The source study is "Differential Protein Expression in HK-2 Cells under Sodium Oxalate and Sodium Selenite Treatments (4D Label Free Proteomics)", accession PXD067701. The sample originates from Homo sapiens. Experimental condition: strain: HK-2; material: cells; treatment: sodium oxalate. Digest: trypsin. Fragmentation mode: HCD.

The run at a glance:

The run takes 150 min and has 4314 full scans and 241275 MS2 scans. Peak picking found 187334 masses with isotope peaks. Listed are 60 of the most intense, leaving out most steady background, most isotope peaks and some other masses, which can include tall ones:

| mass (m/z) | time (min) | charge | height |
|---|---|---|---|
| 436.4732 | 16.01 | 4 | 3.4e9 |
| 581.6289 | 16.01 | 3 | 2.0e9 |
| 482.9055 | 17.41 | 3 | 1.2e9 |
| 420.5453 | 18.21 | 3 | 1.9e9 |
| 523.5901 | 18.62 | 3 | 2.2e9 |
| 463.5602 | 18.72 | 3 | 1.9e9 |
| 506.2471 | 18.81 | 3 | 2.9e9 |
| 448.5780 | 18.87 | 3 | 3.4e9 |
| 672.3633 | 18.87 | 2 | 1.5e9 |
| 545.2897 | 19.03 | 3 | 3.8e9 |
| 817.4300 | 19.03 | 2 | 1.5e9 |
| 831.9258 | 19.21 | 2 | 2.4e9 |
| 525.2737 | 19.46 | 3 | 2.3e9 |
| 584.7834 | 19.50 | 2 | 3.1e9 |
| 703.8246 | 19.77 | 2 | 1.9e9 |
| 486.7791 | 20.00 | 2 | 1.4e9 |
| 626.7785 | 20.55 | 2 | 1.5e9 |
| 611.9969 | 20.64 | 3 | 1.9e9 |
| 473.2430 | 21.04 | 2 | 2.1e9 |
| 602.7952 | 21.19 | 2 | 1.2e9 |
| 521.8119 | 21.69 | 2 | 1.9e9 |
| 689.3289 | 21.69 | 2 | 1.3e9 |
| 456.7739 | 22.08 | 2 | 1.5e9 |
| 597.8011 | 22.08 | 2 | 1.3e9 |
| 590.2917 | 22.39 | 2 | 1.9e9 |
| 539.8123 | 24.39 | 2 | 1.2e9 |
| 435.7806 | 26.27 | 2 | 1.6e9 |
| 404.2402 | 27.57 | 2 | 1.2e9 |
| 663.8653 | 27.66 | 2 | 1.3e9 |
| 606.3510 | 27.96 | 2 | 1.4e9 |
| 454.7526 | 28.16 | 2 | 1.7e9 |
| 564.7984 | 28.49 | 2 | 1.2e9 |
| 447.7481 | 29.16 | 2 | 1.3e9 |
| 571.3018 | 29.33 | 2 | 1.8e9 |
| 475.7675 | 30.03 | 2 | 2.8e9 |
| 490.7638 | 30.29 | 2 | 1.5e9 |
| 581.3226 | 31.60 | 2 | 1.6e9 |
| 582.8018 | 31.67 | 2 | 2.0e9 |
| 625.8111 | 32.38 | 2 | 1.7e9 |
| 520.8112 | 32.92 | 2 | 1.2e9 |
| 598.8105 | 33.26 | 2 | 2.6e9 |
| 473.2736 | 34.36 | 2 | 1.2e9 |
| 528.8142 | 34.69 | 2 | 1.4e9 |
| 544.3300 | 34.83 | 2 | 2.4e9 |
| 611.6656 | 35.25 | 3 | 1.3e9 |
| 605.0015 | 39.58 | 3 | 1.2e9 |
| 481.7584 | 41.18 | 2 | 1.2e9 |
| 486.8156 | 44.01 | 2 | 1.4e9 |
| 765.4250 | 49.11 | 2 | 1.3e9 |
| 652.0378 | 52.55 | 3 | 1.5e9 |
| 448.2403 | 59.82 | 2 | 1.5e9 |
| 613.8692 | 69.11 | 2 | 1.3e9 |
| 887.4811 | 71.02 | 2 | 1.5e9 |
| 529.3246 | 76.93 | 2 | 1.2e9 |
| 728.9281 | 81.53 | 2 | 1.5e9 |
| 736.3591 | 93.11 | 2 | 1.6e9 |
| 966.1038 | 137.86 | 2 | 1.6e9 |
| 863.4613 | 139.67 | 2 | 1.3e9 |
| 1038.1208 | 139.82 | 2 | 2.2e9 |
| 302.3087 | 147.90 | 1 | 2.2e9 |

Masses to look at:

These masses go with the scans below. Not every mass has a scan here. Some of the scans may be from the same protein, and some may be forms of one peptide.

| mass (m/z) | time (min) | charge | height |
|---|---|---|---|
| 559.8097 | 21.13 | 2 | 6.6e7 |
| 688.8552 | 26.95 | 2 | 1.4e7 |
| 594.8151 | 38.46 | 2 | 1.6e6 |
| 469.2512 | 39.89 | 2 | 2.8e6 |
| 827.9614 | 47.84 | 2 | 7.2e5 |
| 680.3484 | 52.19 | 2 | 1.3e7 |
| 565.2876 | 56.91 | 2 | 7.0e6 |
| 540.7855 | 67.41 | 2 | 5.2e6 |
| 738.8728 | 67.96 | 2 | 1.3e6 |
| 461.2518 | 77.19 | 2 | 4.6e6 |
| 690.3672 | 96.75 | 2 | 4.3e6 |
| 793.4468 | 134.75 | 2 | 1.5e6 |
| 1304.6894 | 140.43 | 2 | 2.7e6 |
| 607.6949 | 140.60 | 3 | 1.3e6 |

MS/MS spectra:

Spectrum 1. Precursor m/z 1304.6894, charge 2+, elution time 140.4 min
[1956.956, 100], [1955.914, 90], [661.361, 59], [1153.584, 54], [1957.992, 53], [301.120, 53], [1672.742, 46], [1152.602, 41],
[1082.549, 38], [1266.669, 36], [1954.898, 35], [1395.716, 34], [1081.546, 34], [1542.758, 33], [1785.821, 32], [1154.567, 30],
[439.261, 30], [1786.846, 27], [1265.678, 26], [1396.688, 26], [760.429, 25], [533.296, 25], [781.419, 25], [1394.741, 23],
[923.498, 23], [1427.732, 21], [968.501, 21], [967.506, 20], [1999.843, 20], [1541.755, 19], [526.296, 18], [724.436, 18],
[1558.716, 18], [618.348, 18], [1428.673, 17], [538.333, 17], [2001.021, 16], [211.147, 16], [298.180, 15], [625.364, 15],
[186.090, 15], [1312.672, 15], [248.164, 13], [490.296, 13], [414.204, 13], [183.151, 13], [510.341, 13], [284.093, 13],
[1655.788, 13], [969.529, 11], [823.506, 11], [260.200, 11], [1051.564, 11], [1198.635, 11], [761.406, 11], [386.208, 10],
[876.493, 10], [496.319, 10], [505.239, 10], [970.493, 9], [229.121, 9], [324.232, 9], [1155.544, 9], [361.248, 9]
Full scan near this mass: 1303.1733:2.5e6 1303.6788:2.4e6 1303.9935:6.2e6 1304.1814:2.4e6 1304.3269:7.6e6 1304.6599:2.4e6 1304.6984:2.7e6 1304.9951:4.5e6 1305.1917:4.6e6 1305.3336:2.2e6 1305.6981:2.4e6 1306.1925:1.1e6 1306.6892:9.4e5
Rank 1: VVSPIIDVINMDNFQYVGASADLK
Posterior probability: 90%
Other possibilities: none close
Source protein: Polypeptide N-acetylgalactosaminyltransferase 2 (GALNT2, Q10471)
Matched peaks: 260.200 (y2) | 298.180 (int SPI) | 324.232 (int PII) | 439.261 (int PIID) | 496.319 (b5) | 533.296 (y5) | 538.333 (int PIIDV) | 661.361 (y7) | 724.436 (b7) | 760.429 (y8) | 823.506 (b8) | 923.498 (y9) | 1051.564 (y10) | 1153.584 (y21-NH3^2) | 1198.635 (y11) | 1312.672 (y12) | 1558.716 (y14) | 1655.788 (y15-NH3) | 1672.742 (y15)

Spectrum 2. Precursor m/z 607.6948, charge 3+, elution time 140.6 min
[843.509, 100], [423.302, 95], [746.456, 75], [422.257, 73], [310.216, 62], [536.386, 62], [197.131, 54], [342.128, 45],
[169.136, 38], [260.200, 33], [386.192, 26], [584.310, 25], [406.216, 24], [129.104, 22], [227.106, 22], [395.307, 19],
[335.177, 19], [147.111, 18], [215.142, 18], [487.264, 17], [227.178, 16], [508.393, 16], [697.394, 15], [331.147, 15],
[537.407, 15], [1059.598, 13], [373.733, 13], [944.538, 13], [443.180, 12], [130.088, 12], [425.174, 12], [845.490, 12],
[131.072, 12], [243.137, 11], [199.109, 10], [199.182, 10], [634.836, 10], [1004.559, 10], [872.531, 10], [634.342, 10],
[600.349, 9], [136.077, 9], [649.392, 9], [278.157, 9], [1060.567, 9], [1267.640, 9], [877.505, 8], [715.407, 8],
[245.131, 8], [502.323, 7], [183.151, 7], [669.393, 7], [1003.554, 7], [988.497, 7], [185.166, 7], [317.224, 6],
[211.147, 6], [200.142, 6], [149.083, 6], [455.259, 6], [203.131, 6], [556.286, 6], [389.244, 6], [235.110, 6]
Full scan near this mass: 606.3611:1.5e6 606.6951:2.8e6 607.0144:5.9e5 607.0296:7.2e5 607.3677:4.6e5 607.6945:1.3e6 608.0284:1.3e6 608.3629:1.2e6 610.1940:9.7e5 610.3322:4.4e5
Rank 1: PVILLPEDTPPFLELK
Posterior probability: 99%
Other possibilities: none close
Source protein: DNA mismatch repair protein Msh6 (MSH6, P52701)
Matched peaks: 129.104 (y1-H2O) | 130.088 (y1-NH3) | 147.111 (y1) | 169.136 (a2) | 183.151 (int LP-CO) | 197.131 (b2) | 199.109 (int TP) | 199.182 (int IL-CO) | 211.147 (int LP) | 215.142 (int LE-CO) | 227.106 (int PE) | 227.178 (int IL) | 243.137 (int LE) | 245.131 (int PF) | 260.200 (y2) | 310.216 (b3) | 373.733 (y6^2) | 389.244 (y3) | 395.307 (a4) | 422.257 (y7^2) | 423.302 (b4) | 443.180 (int PEDT) | 487.264 (int PFLE) | 502.323 (y4) | 508.393 (a5) | 536.386 (b5) | 584.310 (int PPFLE) | 600.349 (int PFLEL) | 634.342 (y11-H2O^2) | 634.836 (y11-NH3^2) | 649.392 (y5) | 746.456 (y6) | 843.509 (y7) | 877.505 (b8) | 1059.598 (y9)

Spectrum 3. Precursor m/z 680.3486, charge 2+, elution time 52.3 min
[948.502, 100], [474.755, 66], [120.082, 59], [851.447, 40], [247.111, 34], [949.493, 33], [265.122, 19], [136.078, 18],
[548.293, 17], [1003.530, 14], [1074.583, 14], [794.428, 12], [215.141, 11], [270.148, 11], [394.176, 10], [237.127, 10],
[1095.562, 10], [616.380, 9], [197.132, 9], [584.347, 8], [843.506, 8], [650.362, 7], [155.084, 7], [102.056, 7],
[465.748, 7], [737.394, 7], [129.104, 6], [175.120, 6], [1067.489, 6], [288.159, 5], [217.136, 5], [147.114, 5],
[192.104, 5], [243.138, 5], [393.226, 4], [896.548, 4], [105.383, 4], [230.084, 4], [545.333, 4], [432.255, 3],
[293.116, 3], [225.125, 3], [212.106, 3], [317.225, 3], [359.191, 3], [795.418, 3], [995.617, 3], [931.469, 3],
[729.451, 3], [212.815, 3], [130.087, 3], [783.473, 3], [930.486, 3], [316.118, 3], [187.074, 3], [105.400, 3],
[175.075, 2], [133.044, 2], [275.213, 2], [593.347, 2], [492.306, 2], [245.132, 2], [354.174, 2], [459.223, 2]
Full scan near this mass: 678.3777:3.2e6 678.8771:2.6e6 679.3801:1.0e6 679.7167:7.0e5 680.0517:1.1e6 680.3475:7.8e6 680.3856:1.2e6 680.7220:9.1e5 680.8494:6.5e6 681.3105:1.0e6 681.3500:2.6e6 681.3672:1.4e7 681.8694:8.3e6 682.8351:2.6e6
Rank 1: YTFPGGSGTVFAR
Posterior probability: 99%
Other possibilities: none close
Source protein: Polypeptide N-acetylgalactosaminyltransferase 2 (GALNT2, Q10471)
Matched peaks: 120.082 (F immonium) | 136.078 (Y immonium) | 155.084 (int PG) | 175.120 (y1) | 212.106 (int PGG) | 217.136 (int FP-CO) | 237.127 (a2) | 245.132 (int FP) | 247.111 (b2-H2O) | 265.122 (b2) | 393.226 (y3) | 394.176 (b3-H2O) | 465.748 (y10-H2O^2) | 474.755 (y10^2) | 492.306 (y4) | 548.293 (y11^2) | 593.347 (y5) | 650.362 (y6) | 737.394 (y7) | 794.428 (y8) | 851.447 (y9) | 930.486 (y10-H2O) | 931.469 (y10-NH3) | 948.502 (y10) | 1095.562 (y11)

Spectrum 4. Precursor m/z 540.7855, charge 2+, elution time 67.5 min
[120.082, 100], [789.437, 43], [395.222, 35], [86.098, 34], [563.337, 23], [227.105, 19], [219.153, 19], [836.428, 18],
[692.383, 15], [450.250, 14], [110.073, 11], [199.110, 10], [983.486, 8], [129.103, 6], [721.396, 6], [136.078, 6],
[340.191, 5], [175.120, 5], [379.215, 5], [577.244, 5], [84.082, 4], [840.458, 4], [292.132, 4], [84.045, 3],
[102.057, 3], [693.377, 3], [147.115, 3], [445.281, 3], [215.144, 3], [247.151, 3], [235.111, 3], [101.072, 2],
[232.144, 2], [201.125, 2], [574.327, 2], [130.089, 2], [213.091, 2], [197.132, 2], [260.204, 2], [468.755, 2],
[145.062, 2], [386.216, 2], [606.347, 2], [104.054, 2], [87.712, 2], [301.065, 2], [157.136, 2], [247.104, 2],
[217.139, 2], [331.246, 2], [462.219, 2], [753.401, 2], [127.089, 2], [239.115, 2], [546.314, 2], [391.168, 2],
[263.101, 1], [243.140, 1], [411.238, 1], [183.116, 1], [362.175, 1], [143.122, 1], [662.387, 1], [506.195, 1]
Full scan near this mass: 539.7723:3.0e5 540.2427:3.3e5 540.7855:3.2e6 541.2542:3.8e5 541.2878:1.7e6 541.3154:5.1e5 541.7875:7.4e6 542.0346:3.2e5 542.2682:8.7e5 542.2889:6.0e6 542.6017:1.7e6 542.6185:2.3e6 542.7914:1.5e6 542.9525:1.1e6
Rank 1: SGFPEIAFGR
Posterior probability: 99%
Other possibilities: none close
Source protein: DNA mismatch repair protein Msh6 (MSH6, P52701)
Matched peaks: 84.045 (E-H2O immonium) | 86.098 (L/I immonium) | 102.057 (E immonium) | 120.082 (F immonium) | 145.062 (b2) | 175.120 (y1) | 199.110 (int PE-CO) | 227.105 (int PE) | 232.144 (y2) | 292.132 (b3) | 340.191 (int PEI) | 379.215 (y3) | 386.216 (y7-H2O^2) | 395.222 (y7^2) | 450.250 (y4) | 468.755 (y8^2) | 546.314 (y5-NH3) | 563.337 (y5) | 692.383 (y6) | 789.437 (y7)

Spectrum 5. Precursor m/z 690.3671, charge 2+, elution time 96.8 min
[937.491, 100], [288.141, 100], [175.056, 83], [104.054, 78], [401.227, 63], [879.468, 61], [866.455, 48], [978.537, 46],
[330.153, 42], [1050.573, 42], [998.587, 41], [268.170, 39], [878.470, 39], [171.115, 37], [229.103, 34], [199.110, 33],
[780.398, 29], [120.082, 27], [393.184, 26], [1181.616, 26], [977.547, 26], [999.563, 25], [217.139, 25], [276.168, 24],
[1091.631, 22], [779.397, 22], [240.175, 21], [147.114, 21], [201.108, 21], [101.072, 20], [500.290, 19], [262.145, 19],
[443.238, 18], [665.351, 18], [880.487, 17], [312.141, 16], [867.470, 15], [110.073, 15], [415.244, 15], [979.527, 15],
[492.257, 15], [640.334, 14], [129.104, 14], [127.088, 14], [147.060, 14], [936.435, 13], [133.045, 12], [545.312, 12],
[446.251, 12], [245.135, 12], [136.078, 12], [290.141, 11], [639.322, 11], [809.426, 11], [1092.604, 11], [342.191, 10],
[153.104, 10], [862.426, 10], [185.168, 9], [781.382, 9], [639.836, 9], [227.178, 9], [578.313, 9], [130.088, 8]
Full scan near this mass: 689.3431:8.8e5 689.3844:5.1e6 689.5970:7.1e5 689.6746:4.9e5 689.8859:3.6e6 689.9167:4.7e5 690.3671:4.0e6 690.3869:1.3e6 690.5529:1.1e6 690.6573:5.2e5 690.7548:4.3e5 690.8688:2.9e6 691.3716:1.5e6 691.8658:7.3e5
Rank 1: TPMIAGGLFVMDK
Posterior probability: 99%
Other possibilities: none close
Source protein: Polypeptide N-acetylgalactosaminyltransferase 2 (GALNT2, Q10471)
Matched peaks: 104.054 (M immonium) | 120.082 (F immonium) | 129.104 (y1-H2O) | 130.088 (y1-NH3) | 147.114 (y1) | 171.115 (a2) | 199.110 (b2) | 262.145 (y2) | 312.141 (b3-H2O) | 330.153 (b3) | 342.191 (int PMI) | 393.184 (y3) | 415.244 (a4) | 443.238 (b4) | 492.257 (y4) | 639.322 (y5) | 639.836 (y12^2) | 809.426 (y7) | 866.455 (y8) | 937.491 (y9) | 1050.573 (y10) | 1181.616 (y11)

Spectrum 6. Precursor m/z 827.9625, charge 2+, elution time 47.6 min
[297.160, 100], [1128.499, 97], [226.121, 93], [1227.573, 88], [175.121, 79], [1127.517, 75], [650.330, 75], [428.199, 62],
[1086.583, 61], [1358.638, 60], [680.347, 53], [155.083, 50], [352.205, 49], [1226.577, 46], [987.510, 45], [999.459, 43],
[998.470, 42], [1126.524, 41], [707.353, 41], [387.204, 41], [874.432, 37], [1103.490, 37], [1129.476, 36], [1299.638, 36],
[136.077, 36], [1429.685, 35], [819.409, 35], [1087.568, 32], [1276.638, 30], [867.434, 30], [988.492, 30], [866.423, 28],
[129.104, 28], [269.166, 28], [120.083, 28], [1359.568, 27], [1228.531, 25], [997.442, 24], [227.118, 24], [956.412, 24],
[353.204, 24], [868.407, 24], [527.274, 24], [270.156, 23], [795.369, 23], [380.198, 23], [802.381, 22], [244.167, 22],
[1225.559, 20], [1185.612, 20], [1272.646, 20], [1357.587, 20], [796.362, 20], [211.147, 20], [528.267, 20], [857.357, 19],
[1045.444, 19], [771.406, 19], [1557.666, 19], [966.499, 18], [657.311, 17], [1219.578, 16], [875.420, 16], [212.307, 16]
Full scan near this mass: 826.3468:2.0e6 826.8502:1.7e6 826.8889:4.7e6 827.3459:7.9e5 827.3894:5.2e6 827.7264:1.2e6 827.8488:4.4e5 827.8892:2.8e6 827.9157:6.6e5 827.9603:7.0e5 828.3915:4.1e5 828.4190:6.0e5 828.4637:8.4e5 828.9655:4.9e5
Rank 1: LPATSVVITFHNEAR
Posterior probability: 85%
Other possibilities: something unlisted (prob. 15%)
Source protein: Polypeptide N-acetylgalactosaminyltransferase 2 (GALNT2, Q10471)
Matched peaks: 120.083 (F immonium) | 175.121 (y1) | 211.147 (b2) | 771.406 (y14^2) | 874.432 (y7) | 987.510 (y8) | 1086.583 (y9)

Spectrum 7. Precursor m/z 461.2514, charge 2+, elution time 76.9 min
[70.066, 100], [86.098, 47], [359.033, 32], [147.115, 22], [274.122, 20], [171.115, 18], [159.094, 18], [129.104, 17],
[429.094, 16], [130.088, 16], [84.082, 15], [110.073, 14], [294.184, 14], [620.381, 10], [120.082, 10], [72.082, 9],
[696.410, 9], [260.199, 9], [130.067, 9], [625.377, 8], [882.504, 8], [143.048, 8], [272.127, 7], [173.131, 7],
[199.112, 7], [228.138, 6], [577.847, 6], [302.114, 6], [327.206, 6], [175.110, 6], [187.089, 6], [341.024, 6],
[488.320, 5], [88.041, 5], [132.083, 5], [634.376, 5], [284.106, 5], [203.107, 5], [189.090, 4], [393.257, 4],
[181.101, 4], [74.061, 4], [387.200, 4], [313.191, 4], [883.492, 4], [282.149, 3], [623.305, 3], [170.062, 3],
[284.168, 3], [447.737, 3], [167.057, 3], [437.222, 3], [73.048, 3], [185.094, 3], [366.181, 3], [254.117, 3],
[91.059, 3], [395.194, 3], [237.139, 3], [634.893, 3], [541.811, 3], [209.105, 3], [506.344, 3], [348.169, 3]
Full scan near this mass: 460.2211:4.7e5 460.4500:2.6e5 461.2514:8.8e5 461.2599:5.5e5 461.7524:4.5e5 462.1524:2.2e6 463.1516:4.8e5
Rank 1: DWLNVFK
Posterior probability: 35%
Other possibilities: DWNLVFK (prob. 25%); something unlisted (prob. 40%)
Matched peaks, taking the likeliest candidate: 72.082 (V immonium) | 84.082 (K-NH3 immonium) | 86.098 (L/I immonium) | 88.041 (a1) | 120.082 (F immonium) | 129.104 (y1-H2O) | 130.088 (y1-NH3) | 147.115 (y1) | 159.094 (W immonium) | 274.122 (a2) | 284.106 (b2-H2O) | 294.184 (y2) | 302.114 (b2) | 327.206 (int LNV) | 387.200 (a3) | 393.257 (y3) | 620.381 (y5)

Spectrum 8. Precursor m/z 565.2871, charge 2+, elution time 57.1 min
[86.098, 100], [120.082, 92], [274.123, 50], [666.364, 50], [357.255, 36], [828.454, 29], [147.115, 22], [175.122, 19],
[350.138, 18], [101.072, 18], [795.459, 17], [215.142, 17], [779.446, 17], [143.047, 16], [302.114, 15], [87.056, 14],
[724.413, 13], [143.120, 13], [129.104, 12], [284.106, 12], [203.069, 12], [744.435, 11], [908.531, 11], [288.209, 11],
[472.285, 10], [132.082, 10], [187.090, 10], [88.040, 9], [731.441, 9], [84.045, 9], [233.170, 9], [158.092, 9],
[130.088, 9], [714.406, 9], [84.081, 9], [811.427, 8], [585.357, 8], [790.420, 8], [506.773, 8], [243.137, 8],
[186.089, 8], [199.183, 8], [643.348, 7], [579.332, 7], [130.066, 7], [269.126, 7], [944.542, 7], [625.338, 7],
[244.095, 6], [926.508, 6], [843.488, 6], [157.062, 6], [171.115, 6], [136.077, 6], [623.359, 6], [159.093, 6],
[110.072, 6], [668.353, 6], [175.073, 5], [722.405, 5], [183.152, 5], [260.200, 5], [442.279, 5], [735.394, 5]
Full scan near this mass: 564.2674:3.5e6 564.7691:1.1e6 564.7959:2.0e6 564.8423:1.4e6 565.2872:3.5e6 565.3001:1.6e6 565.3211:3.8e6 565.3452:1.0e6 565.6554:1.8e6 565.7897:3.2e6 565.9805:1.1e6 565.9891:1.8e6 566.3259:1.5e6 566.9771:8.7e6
Rank 1: DWNEIDPIK
Posterior probability: 99%
Other possibilities: none close
Source protein: Polypeptide N-acetylgalactosaminyltransferase 2 (GALNT2, Q10471)
Matched peaks: 84.045 (E-H2O immonium) | 84.081 (K-NH3 immonium) | 86.098 (L/I immonium) | 87.056 (N immonium) | 88.040 (a1) | 129.104 (y1-H2O) | 130.088 (y1-NH3) | 147.115 (y1) | 159.093 (W immonium) | 260.200 (y2) | 274.123 (a2) | 284.106 (b2-H2O) | 302.114 (b2) | 357.255 (y3) | 472.285 (y4) | 585.357 (y5) | 714.406 (y6) | 811.427 (y7-NH3) | 828.454 (y7)

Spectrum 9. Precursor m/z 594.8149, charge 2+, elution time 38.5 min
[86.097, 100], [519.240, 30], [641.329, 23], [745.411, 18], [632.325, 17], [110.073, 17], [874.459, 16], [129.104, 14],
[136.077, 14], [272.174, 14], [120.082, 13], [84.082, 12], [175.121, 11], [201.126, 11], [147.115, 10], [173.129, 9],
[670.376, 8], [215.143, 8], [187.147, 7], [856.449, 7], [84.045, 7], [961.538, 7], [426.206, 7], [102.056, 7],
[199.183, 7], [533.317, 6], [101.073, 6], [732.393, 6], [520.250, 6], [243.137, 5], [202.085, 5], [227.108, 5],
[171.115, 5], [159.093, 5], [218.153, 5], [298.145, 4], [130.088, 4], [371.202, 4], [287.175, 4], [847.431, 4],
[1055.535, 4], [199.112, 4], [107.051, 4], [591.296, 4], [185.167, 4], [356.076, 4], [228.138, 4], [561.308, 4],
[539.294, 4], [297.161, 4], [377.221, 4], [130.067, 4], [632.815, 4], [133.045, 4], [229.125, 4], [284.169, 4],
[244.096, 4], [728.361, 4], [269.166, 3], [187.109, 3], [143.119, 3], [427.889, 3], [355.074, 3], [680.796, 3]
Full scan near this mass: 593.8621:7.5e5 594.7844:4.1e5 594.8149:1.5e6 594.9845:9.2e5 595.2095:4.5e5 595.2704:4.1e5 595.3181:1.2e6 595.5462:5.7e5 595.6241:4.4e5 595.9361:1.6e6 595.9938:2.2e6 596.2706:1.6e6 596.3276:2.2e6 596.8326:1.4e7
Rank 1: GGSLEIIPC(+57.02)SR
Posterior probability: 99%
Other possibilities: none close
Source protein: Polypeptide N-acetylgalactosaminyltransferase 2 (GALNT2, Q10471)
Matched peaks: 84.045 (E-H2O immonium) | 86.097 (L/I immonium) | 102.056 (E immonium) | 133.045 (C(cam) immonium) | 173.129 (int SL-CO) | 175.121 (y1) | 201.126 (int SL) | 202.085 (b3) | 215.143 (int LE-CO) | 243.137 (int LE) | 297.161 (b4-H2O) | 426.206 (b5-H2O) | 519.240 (y4) | 632.325 (y5) | 745.411 (y6) | 856.449 (y7-H2O) | 874.459 (y7)

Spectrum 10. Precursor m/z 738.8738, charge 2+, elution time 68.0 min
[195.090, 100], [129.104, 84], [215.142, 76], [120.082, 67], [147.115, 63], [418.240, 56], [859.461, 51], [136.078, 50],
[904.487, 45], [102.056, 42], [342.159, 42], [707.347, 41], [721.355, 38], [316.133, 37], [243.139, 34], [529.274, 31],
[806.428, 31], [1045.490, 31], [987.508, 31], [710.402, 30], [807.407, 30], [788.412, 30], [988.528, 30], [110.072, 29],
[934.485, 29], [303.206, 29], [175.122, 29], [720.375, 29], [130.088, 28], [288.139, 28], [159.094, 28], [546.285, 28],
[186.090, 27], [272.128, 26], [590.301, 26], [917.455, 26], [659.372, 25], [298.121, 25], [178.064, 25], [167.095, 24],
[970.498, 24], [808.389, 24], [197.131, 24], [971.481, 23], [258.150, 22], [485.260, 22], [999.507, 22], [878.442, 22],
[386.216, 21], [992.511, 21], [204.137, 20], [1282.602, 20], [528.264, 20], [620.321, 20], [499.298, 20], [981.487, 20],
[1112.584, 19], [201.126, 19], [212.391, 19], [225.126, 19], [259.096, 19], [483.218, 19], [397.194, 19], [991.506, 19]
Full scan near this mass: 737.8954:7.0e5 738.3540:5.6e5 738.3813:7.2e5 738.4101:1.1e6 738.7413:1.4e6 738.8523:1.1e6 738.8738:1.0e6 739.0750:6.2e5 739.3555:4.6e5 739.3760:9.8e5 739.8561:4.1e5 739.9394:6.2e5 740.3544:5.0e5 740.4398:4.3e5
Rank 1: EWVQQVSGLMDGK
Posterior probability: 90%
Other possibilities: none close
Source protein: Alanine--tRNA ligase, cytoplasmic (AARS1, P49588)
Matched peaks: 102.056 (a1) | 129.104 (y1-H2O) | 130.088 (y1-NH3) | 147.115 (y1) | 159.094 (W immonium) | 204.137 (y2) | 258.150 (int SGL) | 288.139 (a2) | 298.121 (b2-H2O) | 316.133 (b2) | 397.194 (b3-H2O) | 620.321 (y6) | 707.347 (y7) | 788.412 (y8-H2O) | 806.428 (y8) | 917.455 (y9-NH3) | 934.485 (y9)

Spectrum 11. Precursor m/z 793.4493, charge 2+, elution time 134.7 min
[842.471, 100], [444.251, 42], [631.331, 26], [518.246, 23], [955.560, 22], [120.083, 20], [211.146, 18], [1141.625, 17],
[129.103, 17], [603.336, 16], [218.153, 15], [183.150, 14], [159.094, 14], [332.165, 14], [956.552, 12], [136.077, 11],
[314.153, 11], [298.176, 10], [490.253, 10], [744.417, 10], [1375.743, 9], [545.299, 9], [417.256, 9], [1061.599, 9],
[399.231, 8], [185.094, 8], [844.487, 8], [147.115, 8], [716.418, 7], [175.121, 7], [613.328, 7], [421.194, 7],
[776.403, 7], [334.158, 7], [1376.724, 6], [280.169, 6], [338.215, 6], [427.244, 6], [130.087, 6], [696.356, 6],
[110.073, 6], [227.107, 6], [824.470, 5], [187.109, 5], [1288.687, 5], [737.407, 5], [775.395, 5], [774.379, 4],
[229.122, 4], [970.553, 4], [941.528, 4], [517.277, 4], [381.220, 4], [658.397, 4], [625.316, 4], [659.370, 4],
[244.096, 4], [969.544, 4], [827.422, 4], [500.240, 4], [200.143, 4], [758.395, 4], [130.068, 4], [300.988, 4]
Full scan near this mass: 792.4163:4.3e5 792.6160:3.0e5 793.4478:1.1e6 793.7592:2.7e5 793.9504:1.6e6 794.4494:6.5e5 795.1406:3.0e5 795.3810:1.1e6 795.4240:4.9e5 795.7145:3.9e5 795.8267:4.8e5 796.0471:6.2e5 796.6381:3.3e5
Rank 1: LPSFWIPSLTPEAK
Posterior probability: 99%
Other possibilities: none close
Source protein: Nitric oxide synthase-interacting protein (NOSIP, Q9Y314)
Matched peaks: 120.083 (F immonium) | 129.103 (y1-H2O) | 130.087 (y1-NH3) | 147.115 (y1) | 159.094 (W immonium) | 183.150 (a2) | 185.094 (int PS) | 200.143 (y2-H2O) | 211.146 (b2) | 218.153 (y2) | 227.107 (int PE) | 280.169 (b3-H2O) | 298.176 (b3) | 314.153 (int PSF-H2O) | 332.165 (int PSF) | 334.158 (int FW) | 399.231 (int PSLT) | 421.194 (int SFW) | 427.244 (b4-H2O) | 444.251 (y4) | 518.246 (int PSFW) | 545.299 (y5) | 603.336 (a5) | 613.328 (b5-H2O) | 631.331 (b5) | 716.418 (a6) | 744.417 (b6) | 824.470 (y8-H2O) | 842.471 (y8) | 955.560 (y9) | 1141.625 (y10) | 1375.743 (y12)

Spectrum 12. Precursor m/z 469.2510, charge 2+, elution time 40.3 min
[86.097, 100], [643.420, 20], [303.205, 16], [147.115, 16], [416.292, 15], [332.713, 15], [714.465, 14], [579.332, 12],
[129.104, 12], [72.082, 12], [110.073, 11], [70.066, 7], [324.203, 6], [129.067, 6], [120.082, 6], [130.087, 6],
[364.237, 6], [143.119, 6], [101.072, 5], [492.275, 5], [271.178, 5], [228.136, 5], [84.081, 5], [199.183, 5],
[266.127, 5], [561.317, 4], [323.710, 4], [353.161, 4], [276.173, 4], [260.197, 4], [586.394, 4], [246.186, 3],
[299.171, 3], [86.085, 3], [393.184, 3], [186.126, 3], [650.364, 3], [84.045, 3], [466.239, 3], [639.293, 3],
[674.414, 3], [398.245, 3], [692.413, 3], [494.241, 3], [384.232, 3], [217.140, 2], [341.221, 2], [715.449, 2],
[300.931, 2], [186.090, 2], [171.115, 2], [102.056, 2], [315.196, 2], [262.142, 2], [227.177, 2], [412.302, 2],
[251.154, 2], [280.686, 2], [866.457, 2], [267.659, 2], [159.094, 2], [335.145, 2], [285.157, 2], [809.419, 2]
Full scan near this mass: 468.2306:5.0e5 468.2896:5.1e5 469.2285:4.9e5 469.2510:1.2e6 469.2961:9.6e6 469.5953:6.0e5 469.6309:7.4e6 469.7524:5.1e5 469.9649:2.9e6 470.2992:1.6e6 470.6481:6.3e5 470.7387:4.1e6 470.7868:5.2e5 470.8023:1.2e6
Compared with scan 5, this peptide measures about 442.23 Da lighter. Shared peaks include scan 5's y1, y2, y3, y7 and y8.
Rank 1: AGGLFVMDK
Posterior probability: 85%
Other possibilities: something unlisted (prob. 15%)
Source protein: Polypeptide N-acetylgalactosaminyltransferase 2 (GALNT2, Q10471)
Matched peaks: 72.082 (V immonium) | 84.081 (K-NH3 immonium) | 86.097 (L/I immonium) | 101.072 (a2) | 120.082 (F immonium) | 129.067 (b2) | 129.104 (y1-H2O) | 130.087 (y1-NH3) | 147.115 (y1) | 186.090 (b3) | 228.136 (int GGL) | 262.142 (y2) | 271.178 (a4) | 299.171 (b4) | 393.184 (y3) | 809.419 (y7) | 866.457 (y8)

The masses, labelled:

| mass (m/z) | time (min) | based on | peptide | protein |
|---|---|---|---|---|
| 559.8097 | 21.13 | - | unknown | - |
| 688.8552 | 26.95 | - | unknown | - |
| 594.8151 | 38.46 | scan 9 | GGSLEIIPC(+57.02)SR | GALNT2 |
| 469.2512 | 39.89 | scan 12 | AGGLFVMDK | GALNT2 |
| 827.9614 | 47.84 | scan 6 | LPATSVVITFHNEAR | GALNT2 |
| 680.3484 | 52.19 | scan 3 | YTFPGGSGTVFAR | GALNT2 |
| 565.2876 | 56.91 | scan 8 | DWNEIDPIK | GALNT2 |
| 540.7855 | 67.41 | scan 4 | SGFPEIAFGR | MSH6 |
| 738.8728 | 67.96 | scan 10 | EWVQQVSGLMDGK | AARS1 |
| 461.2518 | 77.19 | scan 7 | DWLNVFK (only a guess) | - |
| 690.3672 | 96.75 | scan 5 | TPMIAGGLFVMDK | GALNT2 |
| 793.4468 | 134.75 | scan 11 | LPSFWIPSLTPEAK | NOSIP |
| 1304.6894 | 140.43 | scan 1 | VVSPIIDVINMDNFQYVGASADLK | GALNT2 |
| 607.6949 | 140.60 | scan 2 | PVILLPEDTPPFLELK | MSH6 |

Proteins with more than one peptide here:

- Scans 1, 3, 5, 6, 8, 9 and 12: 7 peptides of Polypeptide N-acetylgalactosaminyltransferase 2 (GALNT2, Q10471). These scans cover residues 44-52, 135-149, 248-271, 303-315, 346-356 and 367-379 of its 571 residues.
- Scans 2 and 4: 2 peptides of DNA mismatch repair protein Msh6 (MSH6, P52701). These scans cover residues 459-468 and 1077-1092 of its 1360 residues.